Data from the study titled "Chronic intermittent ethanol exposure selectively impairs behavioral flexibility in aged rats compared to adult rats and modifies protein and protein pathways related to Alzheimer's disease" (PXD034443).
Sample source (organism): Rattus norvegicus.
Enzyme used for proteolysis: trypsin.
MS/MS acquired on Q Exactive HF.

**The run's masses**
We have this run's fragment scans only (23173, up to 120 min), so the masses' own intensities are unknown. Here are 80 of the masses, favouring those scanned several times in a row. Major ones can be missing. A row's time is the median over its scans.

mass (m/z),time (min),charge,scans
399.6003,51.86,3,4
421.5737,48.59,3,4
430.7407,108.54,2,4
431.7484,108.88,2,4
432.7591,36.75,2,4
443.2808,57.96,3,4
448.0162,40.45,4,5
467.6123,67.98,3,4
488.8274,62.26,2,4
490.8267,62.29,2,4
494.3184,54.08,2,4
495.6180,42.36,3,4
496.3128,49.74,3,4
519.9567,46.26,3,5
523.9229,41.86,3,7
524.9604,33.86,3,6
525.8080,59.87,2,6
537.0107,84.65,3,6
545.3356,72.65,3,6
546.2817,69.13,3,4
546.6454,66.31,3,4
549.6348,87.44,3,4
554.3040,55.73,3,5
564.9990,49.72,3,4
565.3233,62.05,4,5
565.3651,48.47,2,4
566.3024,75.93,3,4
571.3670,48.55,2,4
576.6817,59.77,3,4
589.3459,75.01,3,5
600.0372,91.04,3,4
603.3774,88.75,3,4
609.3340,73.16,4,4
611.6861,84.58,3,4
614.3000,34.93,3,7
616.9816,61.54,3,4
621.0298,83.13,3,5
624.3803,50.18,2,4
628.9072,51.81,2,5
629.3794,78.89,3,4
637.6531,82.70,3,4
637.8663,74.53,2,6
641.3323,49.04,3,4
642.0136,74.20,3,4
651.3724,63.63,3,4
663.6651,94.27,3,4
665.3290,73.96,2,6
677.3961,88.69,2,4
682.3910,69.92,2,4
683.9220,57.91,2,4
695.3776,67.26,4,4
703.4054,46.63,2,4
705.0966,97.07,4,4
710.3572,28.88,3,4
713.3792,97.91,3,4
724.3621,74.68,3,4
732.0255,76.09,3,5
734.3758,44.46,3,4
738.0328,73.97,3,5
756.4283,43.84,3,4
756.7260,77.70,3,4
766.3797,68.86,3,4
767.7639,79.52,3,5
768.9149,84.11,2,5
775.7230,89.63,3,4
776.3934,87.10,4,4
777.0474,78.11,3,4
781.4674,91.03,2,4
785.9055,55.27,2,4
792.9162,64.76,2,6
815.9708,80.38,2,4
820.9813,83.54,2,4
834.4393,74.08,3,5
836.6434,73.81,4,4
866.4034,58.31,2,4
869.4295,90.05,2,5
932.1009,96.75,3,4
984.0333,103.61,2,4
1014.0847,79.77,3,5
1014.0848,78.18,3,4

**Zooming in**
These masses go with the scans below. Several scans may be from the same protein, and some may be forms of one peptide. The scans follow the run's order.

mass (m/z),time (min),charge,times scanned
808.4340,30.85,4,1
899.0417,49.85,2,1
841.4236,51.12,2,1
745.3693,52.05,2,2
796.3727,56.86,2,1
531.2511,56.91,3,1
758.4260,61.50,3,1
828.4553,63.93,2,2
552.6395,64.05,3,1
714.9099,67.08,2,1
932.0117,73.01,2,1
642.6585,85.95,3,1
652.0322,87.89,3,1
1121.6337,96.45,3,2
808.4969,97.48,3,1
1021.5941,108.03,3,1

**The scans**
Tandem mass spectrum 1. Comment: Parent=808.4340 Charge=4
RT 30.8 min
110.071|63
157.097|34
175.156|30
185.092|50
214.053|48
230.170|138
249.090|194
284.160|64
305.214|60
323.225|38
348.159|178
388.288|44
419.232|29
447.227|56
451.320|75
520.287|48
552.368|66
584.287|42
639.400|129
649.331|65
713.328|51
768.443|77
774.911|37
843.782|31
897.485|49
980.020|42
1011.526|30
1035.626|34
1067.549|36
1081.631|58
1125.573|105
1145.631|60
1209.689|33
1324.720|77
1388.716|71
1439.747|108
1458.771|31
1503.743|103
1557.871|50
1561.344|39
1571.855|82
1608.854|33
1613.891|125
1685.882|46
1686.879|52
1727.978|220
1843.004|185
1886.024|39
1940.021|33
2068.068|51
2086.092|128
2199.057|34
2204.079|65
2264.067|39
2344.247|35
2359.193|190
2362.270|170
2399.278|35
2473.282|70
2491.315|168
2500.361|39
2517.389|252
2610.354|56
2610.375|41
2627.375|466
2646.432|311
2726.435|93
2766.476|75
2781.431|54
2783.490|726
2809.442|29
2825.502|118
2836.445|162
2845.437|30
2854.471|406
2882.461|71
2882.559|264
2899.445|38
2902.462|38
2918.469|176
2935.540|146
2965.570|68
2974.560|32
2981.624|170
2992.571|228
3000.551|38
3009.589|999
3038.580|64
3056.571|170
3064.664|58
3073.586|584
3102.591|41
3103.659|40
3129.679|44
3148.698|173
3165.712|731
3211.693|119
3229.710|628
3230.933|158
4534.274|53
Candidate sequences:
#1 TM(ox)VVHEK(tmtpro)QDDLGK(tmtpro)GGNEESTK(tmtpro) [99%]
Source protein: Superoxide dismutase [Cu-Zn] (Sod1, P07632)
Ions assigned:
y11	1727.98
b2	249.09
y12	1843.00
b3	348.16
y3	639.40
y14	2086.09
b10-CH4SO	1439.75
y8	1125.57
b10	1503.74
y4	768.44
b9-CH4SO	1324.72
y1	451.32
y17-H2O	2766.48
b9	1388.72
y2	552.37
b6-CH4SO	649.33
b3-CH4SO	284.16
immonium H	110.07
b7	1145.63
cleaved tag	305.21
b7-CH4SO	1081.63
b4	447.23
b6	713.33
y14-H2O	2068.07
b2-CH4SO	185.09
y9	1557.87
y5	897.49
b5-CH4SO	520.29
y20	3129.68
b5	584.29
y15-H2O	2500.36
b17-CH4SO	2399.28
y13-H2O	1940.02
b8-CH4SO	1209.69
y6	1011.53
a4	419.23

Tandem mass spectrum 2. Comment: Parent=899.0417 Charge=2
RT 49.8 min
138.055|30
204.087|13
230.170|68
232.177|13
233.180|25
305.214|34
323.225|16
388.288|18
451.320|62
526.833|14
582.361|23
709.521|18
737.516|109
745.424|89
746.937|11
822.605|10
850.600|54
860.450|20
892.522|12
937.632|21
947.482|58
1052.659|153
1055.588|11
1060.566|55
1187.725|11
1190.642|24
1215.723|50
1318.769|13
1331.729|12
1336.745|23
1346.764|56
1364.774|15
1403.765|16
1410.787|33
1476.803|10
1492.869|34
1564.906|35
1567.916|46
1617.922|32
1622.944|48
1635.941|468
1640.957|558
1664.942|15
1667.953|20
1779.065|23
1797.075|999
Candidate sequences:
#1 (tmtpro)-K(tmtpro)ISDYMK(tmtpro) [99%]
Source protein: Glutathione S-transferase Mu 7 (Gstm7, P08009) (or a close relative)
Ions assigned:
p	1797.08
b4	1052.66
b1	737.52
y3	745.42
y1	451.32
y5	947.48
b6	1346.76
y6	1060.57
b2	850.60
b5	1215.72
cleaved tag	305.21
y2	582.36
b3	937.63
y4	860.45
a1	709.52
b4 2+	526.83
a6	1318.77
a5	1187.73
a2	822.61

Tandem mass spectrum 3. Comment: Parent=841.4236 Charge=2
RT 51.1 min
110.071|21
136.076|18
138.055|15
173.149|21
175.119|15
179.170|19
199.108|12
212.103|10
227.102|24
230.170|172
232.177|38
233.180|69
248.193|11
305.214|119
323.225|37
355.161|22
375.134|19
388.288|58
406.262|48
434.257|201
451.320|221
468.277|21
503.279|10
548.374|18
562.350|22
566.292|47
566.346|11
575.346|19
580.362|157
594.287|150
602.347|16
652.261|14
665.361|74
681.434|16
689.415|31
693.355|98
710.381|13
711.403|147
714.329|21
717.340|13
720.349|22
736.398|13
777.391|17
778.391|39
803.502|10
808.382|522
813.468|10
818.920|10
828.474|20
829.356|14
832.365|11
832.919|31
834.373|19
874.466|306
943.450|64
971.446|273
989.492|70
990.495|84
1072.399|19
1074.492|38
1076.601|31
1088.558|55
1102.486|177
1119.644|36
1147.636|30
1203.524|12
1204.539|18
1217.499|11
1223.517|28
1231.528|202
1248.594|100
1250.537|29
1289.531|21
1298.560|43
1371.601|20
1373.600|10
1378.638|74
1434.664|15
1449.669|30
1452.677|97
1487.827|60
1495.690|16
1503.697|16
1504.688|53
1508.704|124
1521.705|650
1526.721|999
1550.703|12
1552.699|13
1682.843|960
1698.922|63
Candidate sequences:
#1 (tmtpro)-EC(cam)VDYMEK(tmtpro) [99%]
Source protein: RalA-binding protein 1 (Ralbp1, Q62796)
Ions assigned:
b4	808.38
y4	874.47
b5	971.45
y1	451.32
b7	1231.53
b1	434.26
b6	1102.49
y2	580.36
b2	594.29
y3	711.40
cleaved tag	305.21
y7	1248.59
b3	693.36
y5 M+1	990.50
a3	665.36
y5	989.49
a5	943.45
y6	1088.56
a1	406.26
a2	566.29
a6	1074.49
y2-H2O	562.35
int(C(cam)VD)	375.13
immonium Y	136.08

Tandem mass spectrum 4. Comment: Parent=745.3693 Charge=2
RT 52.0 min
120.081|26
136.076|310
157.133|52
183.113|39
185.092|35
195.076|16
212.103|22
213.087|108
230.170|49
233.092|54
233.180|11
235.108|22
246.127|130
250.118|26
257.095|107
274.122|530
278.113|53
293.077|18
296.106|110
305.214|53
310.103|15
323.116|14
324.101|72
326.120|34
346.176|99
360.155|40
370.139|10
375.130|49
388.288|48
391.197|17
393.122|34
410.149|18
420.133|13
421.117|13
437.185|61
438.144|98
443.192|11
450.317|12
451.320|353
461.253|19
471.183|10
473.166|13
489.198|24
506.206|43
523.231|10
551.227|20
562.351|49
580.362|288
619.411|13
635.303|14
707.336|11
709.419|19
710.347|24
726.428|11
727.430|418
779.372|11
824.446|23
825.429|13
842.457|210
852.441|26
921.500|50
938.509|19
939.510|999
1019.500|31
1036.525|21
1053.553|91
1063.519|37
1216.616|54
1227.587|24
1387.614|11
Candidate sequences:
#1 LC(cam)YNPDFEK(tmtpro) [99%]
Source protein: Glutathione S-transferase Mu 7 (Gstm7, P08009) (or a close relative)
Ions assigned:
y5	939.51
b2	274.12
y3	727.43
y1	451.32
immonium Y	136.08
y2	580.36
y4	842.46
a2	246.13
int(C(cam)Y-CO)	296.11
int(PD)	213.09
int(C(cam)YN)	438.14
y6	1053.55
int(C(cam)Y)	324.10
b3	437.19
y7	1216.62
cleaved tag	305.21
int(YN)	278.11
y5-H2O	921.50
y2-H2O	562.35
int(PDF)	360.16
int(PD-CO)	185.09
immonium F	120.08
int(YN-CO)	250.12
int(PDFE)	489.20
y4-H2O	824.45
int(NP)	212.10
y6-NH3	1036.53
b4	551.23
y3-H2O	709.42
y5-H2O 2+	461.25
y4-NH3	825.43
a4	523.23

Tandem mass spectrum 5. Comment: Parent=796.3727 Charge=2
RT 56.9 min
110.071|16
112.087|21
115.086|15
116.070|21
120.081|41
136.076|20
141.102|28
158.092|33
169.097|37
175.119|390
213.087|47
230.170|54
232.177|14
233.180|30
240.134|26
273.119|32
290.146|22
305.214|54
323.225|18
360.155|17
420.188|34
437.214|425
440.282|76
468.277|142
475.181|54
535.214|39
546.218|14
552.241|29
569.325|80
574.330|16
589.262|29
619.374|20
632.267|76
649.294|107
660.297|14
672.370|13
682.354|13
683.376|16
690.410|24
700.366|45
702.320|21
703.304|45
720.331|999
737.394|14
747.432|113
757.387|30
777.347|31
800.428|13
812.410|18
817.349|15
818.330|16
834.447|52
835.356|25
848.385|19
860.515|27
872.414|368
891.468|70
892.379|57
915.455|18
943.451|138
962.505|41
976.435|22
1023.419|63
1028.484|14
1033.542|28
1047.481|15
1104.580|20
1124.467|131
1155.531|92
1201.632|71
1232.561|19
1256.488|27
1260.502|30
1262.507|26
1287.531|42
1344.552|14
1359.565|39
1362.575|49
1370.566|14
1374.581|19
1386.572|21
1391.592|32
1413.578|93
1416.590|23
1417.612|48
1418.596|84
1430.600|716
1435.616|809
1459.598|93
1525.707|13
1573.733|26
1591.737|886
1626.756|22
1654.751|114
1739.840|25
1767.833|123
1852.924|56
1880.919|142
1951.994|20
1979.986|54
Candidate sequences:
#1 (tmtpro)-YTMGDAPDFDR [99%]
Source protein: Glutathione S-transferase Mu 7 (Gstm7, P08009)
Ions assigned:
y6	720.33
p	1591.74
y3	437.21
y1	175.12
b5	872.41
b1	468.28
b6	943.45
y10	1124.47
y5	649.29
b8	1155.53
b2	569.33
a1	440.28
y5-NH3	632.27
y9	1023.42
y8	892.38
cleaved tag	305.21
int(PDFD)	475.18
int(PD)	213.09
y6-NH3	703.30
b3	700.37
immonium F	120.08
y4-NH3	535.21
int(AP)	169.10
y3-NH3	420.19
y1-NH3	158.09
y2-NH3	273.12
b4	757.39
y4	552.24
int(AP-CO)	141.10
y7	835.36
y2	290.15
immonium R-NH3	112.09
y6-H2O	702.32
immonium Y	136.08
a6	915.46
int(PDF)	360.16
y7-NH3	818.33
y7-H2O	817.35
b3-H2O	682.35
a3	672.37

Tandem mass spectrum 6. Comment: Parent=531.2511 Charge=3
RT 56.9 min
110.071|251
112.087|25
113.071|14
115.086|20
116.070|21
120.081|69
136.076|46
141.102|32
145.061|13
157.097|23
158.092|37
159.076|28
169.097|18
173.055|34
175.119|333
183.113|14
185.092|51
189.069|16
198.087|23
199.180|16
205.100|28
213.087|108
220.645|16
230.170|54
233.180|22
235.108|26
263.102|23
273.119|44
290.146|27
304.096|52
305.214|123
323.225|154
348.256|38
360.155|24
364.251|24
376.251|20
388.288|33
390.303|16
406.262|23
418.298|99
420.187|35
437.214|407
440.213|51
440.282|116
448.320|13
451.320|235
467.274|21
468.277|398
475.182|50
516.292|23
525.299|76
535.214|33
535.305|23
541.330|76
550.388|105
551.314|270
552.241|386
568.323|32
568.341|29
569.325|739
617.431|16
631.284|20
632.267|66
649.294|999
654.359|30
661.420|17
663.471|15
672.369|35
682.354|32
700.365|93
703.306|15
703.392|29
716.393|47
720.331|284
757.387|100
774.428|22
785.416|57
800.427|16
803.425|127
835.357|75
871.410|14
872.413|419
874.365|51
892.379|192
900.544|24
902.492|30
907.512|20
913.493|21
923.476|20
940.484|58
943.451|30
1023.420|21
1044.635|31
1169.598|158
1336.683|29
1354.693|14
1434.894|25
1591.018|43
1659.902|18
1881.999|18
Same neutral mass as scan 5, in a different charge state and at about the same time. Recurring here: that scan's y2, y3, y4, y5, y6, y7, y8 and y9.
Candidate sequences:
#1 (tmtpro)-YTMGDAPDFDR [99%]
Source protein: Glutathione S-transferase Mu 7 (Gstm7, P08009)
Ions assigned:
y5	649.29
b2	569.33
b5	872.41
y3	437.21
b1	468.28
y4	552.24
y1	175.12
y6	720.33
b2-H2O	551.31
y8	892.38
cleaved tag	305.21
a1	440.28
int(PD)	213.09
b4	757.39
b3	700.37
a2	541.33
y7	835.36
immonium F	120.08
y5-NH3	632.27
int(MGD)	304.10
y8-H2O	874.37
int(PD-CO)	185.09
int(PDFD)	475.18
immonium Y	136.08
y2-NH3	273.12
y1-NH3	158.09
y3-NH3	420.19
a3	672.37
int(GD)	173.06
y4-NH3	535.21
int(AP-CO)	141.10
b3-H2O	682.35
b6	943.45
y2	290.15
int(DF-CO)	235.11
immonium R-NH3	112.09
int(PDF)	360.16
int(DF)	263.10
y9	1023.42
y5-H2O	631.28
int(AP)	169.10
int(MG)	189.07
y6-NH3	703.31
int(GD-CO)	145.06

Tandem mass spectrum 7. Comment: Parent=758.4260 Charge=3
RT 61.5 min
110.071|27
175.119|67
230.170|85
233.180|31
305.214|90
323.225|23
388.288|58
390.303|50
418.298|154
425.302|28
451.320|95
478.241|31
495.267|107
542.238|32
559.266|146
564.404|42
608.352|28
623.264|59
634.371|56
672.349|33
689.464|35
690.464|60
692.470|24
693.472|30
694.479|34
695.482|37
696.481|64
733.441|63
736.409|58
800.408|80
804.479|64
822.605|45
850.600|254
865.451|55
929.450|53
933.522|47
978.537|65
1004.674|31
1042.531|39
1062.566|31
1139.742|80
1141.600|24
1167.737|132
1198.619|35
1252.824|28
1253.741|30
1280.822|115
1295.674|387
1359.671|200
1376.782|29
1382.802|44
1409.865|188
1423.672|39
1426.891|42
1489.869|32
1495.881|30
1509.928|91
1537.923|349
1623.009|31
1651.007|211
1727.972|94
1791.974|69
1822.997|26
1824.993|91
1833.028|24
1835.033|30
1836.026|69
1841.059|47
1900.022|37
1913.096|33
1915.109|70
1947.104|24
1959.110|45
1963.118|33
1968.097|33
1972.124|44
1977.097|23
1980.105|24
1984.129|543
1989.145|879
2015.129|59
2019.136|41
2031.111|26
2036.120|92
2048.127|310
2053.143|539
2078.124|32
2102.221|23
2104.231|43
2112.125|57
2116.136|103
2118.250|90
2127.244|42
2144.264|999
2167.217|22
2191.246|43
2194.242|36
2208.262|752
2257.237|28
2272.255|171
Candidate sequences:
#1 (tmtpro)-LK(tmtpro)PGYLEQLPGM(ox)M(ox)R [98%]
Source protein: Glutathione S-transferase Mu 7 (Gstm7, P08009)
Ions assigned:
b8	1537.92
b2	850.60
b9	1651.01
y12-CH4SO	1359.67
b7	1409.87
b1	418.30
y5-CH4SO	559.27
b5	1167.74
b6	1280.82
a8	1509.93
cleaved tag	305.21
a5	1139.74
y7-CH4SO	800.41
y13-CH4SO	1791.97
y1	175.12
y5	623.26
y8-CH4SO	929.45
a1	390.30
a2	822.61
y9-CH4SO	1042.53
y12	1423.67
y6-CH4SO	672.35
b4	1004.67
a9	1623.01
a6	1252.82

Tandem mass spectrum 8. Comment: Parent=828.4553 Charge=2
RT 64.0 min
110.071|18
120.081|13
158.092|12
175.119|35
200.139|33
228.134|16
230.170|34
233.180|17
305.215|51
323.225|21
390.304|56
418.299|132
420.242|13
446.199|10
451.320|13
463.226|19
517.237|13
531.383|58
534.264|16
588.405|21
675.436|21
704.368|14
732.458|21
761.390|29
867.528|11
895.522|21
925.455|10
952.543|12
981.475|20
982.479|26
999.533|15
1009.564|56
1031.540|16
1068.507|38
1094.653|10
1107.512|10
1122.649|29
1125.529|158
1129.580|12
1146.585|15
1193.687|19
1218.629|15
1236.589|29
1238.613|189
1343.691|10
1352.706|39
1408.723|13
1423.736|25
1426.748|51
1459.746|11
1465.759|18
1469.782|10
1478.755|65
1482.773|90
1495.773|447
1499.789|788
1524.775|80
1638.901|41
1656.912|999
Candidate sequences:
#1 (tmtpro)-LLGSGYGGLAGGSSR [99%]
Source protein: Cytoplasmic linker associated protein 1 (Clasp1, F1LNQ9)
Ions assigned:
y14	1238.61
y13	1125.53
b1	418.30
b2	531.38
b8	1009.56
a1	390.30
cleaved tag	305.22
y12	1068.51
y1	175.12
y9	761.39
b9	1122.65
b3	588.41
b5	732.46
b4	675.44
b6	895.52
y11	981.48
b10	1193.69
y5	463.23
y6	534.26
int(GGL)	228.13
y8	704.37
y6-NH3	517.24
b7	952.54
y1-NH3	158.09
a6	867.53
a9	1094.65
y5-NH3	446.20
y13-H2O	1107.51

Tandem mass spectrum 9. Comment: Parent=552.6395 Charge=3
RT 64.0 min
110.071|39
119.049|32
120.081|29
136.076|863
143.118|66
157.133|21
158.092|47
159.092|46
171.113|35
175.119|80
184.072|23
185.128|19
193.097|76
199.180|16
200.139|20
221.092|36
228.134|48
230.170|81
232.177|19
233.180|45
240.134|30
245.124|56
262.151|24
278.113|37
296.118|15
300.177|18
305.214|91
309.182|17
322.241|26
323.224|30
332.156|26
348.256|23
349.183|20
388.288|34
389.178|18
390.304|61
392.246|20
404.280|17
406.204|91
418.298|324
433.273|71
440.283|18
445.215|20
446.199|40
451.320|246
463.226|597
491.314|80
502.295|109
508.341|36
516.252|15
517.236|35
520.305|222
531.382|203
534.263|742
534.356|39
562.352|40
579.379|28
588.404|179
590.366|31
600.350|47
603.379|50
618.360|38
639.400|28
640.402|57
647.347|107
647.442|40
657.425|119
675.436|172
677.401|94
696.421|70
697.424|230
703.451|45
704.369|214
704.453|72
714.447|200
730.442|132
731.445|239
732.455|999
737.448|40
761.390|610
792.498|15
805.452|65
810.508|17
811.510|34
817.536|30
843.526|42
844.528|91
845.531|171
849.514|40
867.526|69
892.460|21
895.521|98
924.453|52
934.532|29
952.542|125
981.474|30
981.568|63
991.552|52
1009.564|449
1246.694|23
The same neutral mass as scan 8, at another charge and at about the same time. The peaks in common include that scan's b7, b8, y1, y5, y6, y8, y9 and y11.
Candidate sequences:
#1 (tmtpro)-LLGSGYGGLAGGSSR [99%]
Source protein: Cytoplasmic linker associated protein 1 (Clasp1, F1LNQ9)
Ions assigned:
b5	732.46
immonium Y	136.08
y6	534.26
y9	761.39
y5	463.23
b8	1009.56
b1	418.30
y8	704.37
b2	531.38
b5-H2O	714.45
b3	588.40
b4	675.44
b7	952.54
b4-H2O	657.43
y7	647.35
b6	895.52
y4	406.20
cleaved tag	305.21
y1	175.12
int(GY-CO)	193.10
a6	867.53
int(LG-CO)	143.12
a8	981.57
a1	390.30
y2-NH3	245.12
y10	924.45
b8-H2O	991.55
int(GGL)	228.13
y1-NH3	158.09
a4	647.44
y5-NH3	446.20
int(GYG)	278.11
int(GY)	221.09
y6-NH3	517.24
int(LG)	171.11
y11	981.47
b7-H2O	934.53
y3-NH3	332.16
y2	262.15
int(LA-CO)	157.13
y3	349.18
y5-H2O	445.22
int(LA)	185.13
y4-NH3	389.18
y6-H2O	516.25

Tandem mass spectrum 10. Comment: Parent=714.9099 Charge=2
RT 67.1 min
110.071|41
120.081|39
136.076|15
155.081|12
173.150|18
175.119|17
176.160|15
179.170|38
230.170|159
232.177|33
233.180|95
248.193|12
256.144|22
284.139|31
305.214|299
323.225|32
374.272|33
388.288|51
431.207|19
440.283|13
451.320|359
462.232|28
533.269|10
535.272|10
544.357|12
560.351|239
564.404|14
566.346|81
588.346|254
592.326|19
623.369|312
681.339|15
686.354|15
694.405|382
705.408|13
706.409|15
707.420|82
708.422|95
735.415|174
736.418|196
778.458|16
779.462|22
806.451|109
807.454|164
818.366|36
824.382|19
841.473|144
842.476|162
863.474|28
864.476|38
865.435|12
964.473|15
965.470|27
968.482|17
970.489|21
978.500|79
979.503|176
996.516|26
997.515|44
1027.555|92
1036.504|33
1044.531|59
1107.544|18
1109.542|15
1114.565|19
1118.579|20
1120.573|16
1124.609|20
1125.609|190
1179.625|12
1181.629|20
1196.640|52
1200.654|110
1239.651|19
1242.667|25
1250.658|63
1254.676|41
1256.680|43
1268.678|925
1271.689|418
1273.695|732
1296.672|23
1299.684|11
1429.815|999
Candidate sequences:
#1 (tmtpro)-PWFAGDK(tmtpro) [99%]
Source protein: Glutathione S-transferase Mu 7 (Gstm7, P08009) (or a close relative)
Ions assigned:
y4	694.41
y1	451.32
y3	623.37
cleaved tag	305.21
b2	588.35
a2	560.35
b3	735.42
y5	841.47
b4	806.45
y6	1027.56
a3	707.42
y2	566.35
b6	978.50
immonium F	120.08
a1	374.27
b5	863.47
a4	778.46

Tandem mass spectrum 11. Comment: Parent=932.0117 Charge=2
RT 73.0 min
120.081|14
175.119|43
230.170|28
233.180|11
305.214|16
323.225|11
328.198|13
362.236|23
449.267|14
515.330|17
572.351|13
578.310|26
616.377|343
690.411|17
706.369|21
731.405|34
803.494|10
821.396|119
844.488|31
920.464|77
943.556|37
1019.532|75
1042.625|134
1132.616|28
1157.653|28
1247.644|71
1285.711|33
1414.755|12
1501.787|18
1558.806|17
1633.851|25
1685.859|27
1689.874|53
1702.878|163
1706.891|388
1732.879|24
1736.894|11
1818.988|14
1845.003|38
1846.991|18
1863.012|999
Candidate sequences:
#1 (tmtpro)-GSEQDVVIDTGLGLR [99%]
Source protein: Acyl-coenzyme A thioesterase MBLAC2 (Mblac2, D4A249)
Ions assigned:
p	1863.01
y6	616.38
y10	1042.63
b5	821.40
b6	920.46
b7	1019.53
b9	1247.64
y1	175.12
y9	943.56
y7	731.41
y12	1285.71
y8	844.49
b8	1132.62
y11	1157.65
b3	578.31
b1	362.24
b4	706.37
y14	1501.79
y5	515.33
cleaved tag	305.21
b2	449.27
y3-NH3	328.20
y13	1414.76

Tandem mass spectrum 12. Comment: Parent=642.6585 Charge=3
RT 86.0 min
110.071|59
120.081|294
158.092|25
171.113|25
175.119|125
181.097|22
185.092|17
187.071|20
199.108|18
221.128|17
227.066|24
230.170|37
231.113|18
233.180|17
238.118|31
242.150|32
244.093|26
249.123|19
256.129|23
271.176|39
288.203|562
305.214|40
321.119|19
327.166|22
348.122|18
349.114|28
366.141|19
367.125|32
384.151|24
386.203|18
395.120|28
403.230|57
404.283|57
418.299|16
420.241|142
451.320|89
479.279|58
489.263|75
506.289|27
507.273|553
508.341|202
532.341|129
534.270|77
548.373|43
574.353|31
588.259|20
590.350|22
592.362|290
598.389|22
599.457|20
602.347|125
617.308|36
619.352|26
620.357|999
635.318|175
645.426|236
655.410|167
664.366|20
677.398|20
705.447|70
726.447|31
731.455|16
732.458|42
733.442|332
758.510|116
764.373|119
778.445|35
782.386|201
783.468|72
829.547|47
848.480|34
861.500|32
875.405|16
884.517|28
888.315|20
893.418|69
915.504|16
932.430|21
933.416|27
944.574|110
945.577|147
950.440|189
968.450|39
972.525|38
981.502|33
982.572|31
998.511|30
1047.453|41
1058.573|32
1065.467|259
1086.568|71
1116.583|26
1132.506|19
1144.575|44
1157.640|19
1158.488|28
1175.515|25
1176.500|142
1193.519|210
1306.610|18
Candidate sequences:
#1 (tmtpro)-DSLLQDGE(-h2o)FTMDLR [90%]
Source protein: Profilin-1 (Pfn1, P62963)
Ions assigned:
b3	620.36
y2	288.20
b2	507.27
b4	733.44
immonium F	120.08
a3	592.36
y9	1065.47
y10	1193.52
y6	782.39
y8	950.44
y5	635.32
b1	420.24
y10-NH3	1176.50
y1	175.12
b3-H2O	602.35
y6-H2O	764.37
y4	534.27
b2-H2O	489.26
a4	705.45
y7	893.42
a2	479.28
y3	403.23
b8	1144.58
y9-H2O	1047.45
cleaved tag	305.21
y2-NH3	271.18
y5-H2O	617.31
int(LQ)	242.15
b5	861.50
y8-NH3	933.42
int(QD)	244.09
a8	1116.58
y10-H2O	1175.52
y1-NH3	158.09
y8-H2O	932.43
y10-H2O 2+	588.26
int(FT)	249.12
int(FT-H2O)	231.11
y11	1306.61
int(TMD)	348.12
y3-NH3	386.20
int(FT-CO)	221.13
y7-H2O	875.41

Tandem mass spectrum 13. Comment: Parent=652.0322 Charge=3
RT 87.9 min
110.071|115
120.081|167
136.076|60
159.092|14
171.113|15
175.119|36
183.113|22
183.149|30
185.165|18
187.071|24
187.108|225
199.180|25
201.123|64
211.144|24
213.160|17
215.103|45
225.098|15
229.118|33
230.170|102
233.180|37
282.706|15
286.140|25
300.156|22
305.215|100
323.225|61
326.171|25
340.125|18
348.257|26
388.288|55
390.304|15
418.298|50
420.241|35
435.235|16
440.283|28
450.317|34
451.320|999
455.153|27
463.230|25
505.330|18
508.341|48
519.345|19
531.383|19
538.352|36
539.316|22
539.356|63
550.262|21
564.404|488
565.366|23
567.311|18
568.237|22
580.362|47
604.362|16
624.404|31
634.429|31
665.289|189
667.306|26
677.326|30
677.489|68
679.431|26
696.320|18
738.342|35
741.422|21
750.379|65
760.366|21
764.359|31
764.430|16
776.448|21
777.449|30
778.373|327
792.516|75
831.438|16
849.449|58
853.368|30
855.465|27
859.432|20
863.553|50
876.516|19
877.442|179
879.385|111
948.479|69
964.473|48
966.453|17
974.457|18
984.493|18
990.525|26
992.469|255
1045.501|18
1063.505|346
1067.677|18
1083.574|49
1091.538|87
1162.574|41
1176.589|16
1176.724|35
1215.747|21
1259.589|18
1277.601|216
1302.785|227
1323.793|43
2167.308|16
Candidate sequences:
#1 DVPIDHSDLVADLLK(tmtpro) [99%]
Source protein: Cytoplasmic linker associated protein 1 (Clasp1, F1LNQ9)
Ions assigned:
y1	451.32
y2	564.40
b9	992.47
a2	187.11
b12	1277.60
int(PIDHSD)	665.29
immonium H	110.07
b8	879.39
cleaved tag	305.22
b10	1091.54
y4	792.52
y3	677.49
int(ID-CO)	201.12
y5	863.55
a9	964.47
b2	215.10
b11	1162.57
y7 2+	538.35
int(ID)	229.12
b7	764.36
b6	677.33
int(PI-CO)	183.15
int(DHSD)	455.15
int(VAD)	286.14
int(PID)	326.17
int(PIDH)	463.23
int(AD)	187.07
int(PI)	211.14
int(ADL)	300.16
int(PIDHS)	550.26
b12-H2O	1259.59
int(LV-CO)	185.17
int(DHS)	340.13
b9-H2O	974.46
int(LV)	213.16
int(VA)	171.11
y2 2+	282.71
int(HS)	225.10

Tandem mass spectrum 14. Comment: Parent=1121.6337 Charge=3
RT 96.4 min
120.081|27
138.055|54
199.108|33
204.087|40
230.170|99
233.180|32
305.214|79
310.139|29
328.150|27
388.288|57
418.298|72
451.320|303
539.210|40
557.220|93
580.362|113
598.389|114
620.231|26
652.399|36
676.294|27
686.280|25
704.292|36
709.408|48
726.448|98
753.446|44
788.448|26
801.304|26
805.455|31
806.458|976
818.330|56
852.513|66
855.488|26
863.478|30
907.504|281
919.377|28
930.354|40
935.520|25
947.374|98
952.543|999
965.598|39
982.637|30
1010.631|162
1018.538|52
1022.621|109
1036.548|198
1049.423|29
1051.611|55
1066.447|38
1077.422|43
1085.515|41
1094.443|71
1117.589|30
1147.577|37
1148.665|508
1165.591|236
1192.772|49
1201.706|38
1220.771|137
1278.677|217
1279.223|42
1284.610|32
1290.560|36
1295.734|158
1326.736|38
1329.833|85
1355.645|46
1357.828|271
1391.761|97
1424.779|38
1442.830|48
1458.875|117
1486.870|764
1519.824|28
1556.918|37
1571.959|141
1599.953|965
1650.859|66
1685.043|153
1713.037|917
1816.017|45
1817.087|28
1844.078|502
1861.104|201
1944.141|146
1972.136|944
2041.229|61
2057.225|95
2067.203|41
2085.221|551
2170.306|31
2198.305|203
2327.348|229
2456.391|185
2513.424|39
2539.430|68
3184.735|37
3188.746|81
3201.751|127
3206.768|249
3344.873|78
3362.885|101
Candidate sequences:
#1 (tmtpro)-IC(cam)K(tmtpro)PLHELIMQLLEETPEEK(tmtpro) [99%]
Source protein: Platelet-activating factor acetylhydrolase IB subunit alpha2 (Pafah1b2, O35264)
Ions assigned:
y4	806.46
b8	1599.95
b11	1972.14
b9	1713.04
b7	1486.87
b12	2085.22
b10	1844.08
y1	451.32
y5	907.50
b6	1357.83
y7	1165.59
b14	2327.35
y8	1278.68
b13	2198.31
y6	1036.55
b15	2456.39
b3	1010.63
a9	1685.04
a11	1944.14
a8	1571.96
b5	1220.77
a7	1458.88
y2	580.36
p	3362.89
y9	1391.76
a12	2057.23
a6	1329.83
cleaved tag	305.21
b1	418.30
b16-H2O	2539.43
y11	1650.86
y6-H2O	1018.54
a5	1192.77
y3	709.41
b16 2+	1279.22
b12-H2O	2067.20
y7-H2O	1147.58
int(TP)	199.11
a13	2170.31
a3	982.64
int(ETP-H2O)	310.14
y10	1519.82
int(ETP)	328.15
y4-H2O	788.45

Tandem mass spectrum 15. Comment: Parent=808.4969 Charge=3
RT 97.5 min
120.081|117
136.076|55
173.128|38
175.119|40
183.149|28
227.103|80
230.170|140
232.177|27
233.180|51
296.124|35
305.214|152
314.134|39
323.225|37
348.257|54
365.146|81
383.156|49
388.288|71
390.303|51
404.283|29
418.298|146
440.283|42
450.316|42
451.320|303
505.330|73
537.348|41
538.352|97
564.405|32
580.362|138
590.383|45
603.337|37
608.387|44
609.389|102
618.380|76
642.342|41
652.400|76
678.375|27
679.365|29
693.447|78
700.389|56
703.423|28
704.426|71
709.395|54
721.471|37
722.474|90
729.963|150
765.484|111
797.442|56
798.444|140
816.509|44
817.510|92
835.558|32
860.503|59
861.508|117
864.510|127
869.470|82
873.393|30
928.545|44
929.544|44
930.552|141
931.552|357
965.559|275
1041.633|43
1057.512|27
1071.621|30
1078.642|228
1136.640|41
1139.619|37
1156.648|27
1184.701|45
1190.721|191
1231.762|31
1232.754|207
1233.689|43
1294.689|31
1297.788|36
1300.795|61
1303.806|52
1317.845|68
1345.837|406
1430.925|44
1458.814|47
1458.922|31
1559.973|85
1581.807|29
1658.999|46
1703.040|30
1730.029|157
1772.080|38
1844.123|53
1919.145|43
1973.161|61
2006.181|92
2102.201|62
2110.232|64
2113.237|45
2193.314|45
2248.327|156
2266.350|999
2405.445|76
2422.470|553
Candidate sequences: no peptide assigned

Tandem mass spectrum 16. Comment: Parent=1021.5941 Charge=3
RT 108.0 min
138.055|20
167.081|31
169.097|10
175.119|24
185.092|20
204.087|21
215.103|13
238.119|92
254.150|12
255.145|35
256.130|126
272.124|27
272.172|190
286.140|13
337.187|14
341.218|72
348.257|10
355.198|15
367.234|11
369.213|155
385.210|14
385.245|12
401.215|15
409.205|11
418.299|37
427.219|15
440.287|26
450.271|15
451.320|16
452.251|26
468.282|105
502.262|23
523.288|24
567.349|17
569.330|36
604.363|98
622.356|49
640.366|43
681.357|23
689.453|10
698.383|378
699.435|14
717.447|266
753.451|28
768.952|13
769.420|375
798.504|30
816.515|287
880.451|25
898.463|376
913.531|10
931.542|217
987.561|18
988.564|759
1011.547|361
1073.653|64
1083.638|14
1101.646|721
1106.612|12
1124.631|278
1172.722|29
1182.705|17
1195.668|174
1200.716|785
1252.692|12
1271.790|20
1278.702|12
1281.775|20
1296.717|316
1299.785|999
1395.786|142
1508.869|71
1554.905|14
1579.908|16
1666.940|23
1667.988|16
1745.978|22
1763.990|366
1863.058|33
Candidate sequences:
#1 (tmtpro)-LGELVDGLVVPSALVTAILEAPVTEPR [99%]
Source protein: Vacuolar protein sorting-associated protein 52 homolog (Vps52, O55166)
Ions assigned:
b10	1299.79
b9	1200.72
b7	988.56
b8	1101.65
y6	698.38
y8	898.46
y7	769.42
y17	1763.99
y9	1011.55
y12	1296.72
b5	816.52
y10	1124.63
b4	717.45
b6	931.54
y2	272.17
y11	1195.67
int(PSAL)	369.21
y13	1395.79
int(PSA)	256.13
int(PSALV)	468.28
b3	604.36
int(PSA-H2O)	238.12
y14	1508.87
a8	1073.65
b1	418.30
int(PSALVT)	569.33
y2-NH3	255.15
y18	1863.06
int(PS-H2O)	167.08
b5-H2O	798.50
a9	1172.72
int(VDG)	272.12
y8-H2O	880.45
y1	175.12
y6-NH3	681.36
y4	502.26
y16	1666.94
y17-H2O	1745.98
b10-H2O	1281.78
int(PS)	185.09
a10	1271.79
b9-H2O	1182.71
b14	1667.99
y15	1579.91
int(PVTE)	427.22
y3	401.22
int(VPSA)	355.20
b13	1554.91
y7 2+	385.21
b8-H2O	1083.64
b4-H2O	699.44
int(DGL)	286.14
int(VD)	215.10
y10-H2O	1106.61
int(ALVT)	385.25
y12-H2O	1278.70
b6-H2O	913.53
int(AP)	169.10
a4	689.45

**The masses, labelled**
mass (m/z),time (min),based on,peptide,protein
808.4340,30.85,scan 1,TM(ox)VVHEK(tmtpro)QDDLGK(tmtpro)GGNEESTK(tmtpro),Sod1
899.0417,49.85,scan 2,(tmtpro)-K(tmtpro)ISDYMK(tmtpro),Gstm7 (or a close relative)
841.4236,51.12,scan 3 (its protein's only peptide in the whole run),(tmtpro)-EC(cam)VDYMEK(tmtpro),Ralbp1 (rests on one peptide)
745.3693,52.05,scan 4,LC(cam)YNPDFEK(tmtpro),Gstm7 (or a close relative)
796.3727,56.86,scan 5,(tmtpro)-YTMGDAPDFDR,Gstm7
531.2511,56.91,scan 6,(tmtpro)-YTMGDAPDFDR,Gstm7
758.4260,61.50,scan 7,(tmtpro)-LK(tmtpro)PGYLEQLPGM(ox)M(ox)R,Gstm7
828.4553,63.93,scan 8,(tmtpro)-LLGSGYGGLAGGSSR,Clasp1
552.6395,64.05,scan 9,(tmtpro)-LLGSGYGGLAGGSSR,Clasp1
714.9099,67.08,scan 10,(tmtpro)-PWFAGDK(tmtpro),Gstm7 (or a close relative)
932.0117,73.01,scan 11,(tmtpro)-GSEQDVVIDTGLGLR,Mblac2
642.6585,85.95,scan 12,(tmtpro)-DSLLQDGE(-h2o)FTMDLR,Pfn1
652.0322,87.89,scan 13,DVPIDHSDLVADLLK(tmtpro),Clasp1
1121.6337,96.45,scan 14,(tmtpro)-IC(cam)K(tmtpro)PLHELIMQLLEETPEEK(tmtpro),Pafah1b2
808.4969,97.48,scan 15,unknown,-
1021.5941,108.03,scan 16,(tmtpro)-LGELVDGLVVPSALVTAILEAPVTEPR,Vps52

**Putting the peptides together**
- Scans 2, 4, 5, 6, 7 and 10: 5 peptides of Glutathione S-transferase Mu 7 (Gstm7, P08009). These scans cover residues 33-43, 114-136, 146-152 and 193-199 of its 218 residues. 3 of the peptides could also come from a close relative.
- Scans 8, 9 and 13: 2 peptides of Cytoplasmic linker associated protein 1 (Clasp1, F1LNQ9). These scans cover residues 701-715 and 1335-1349 of its 1578 residues.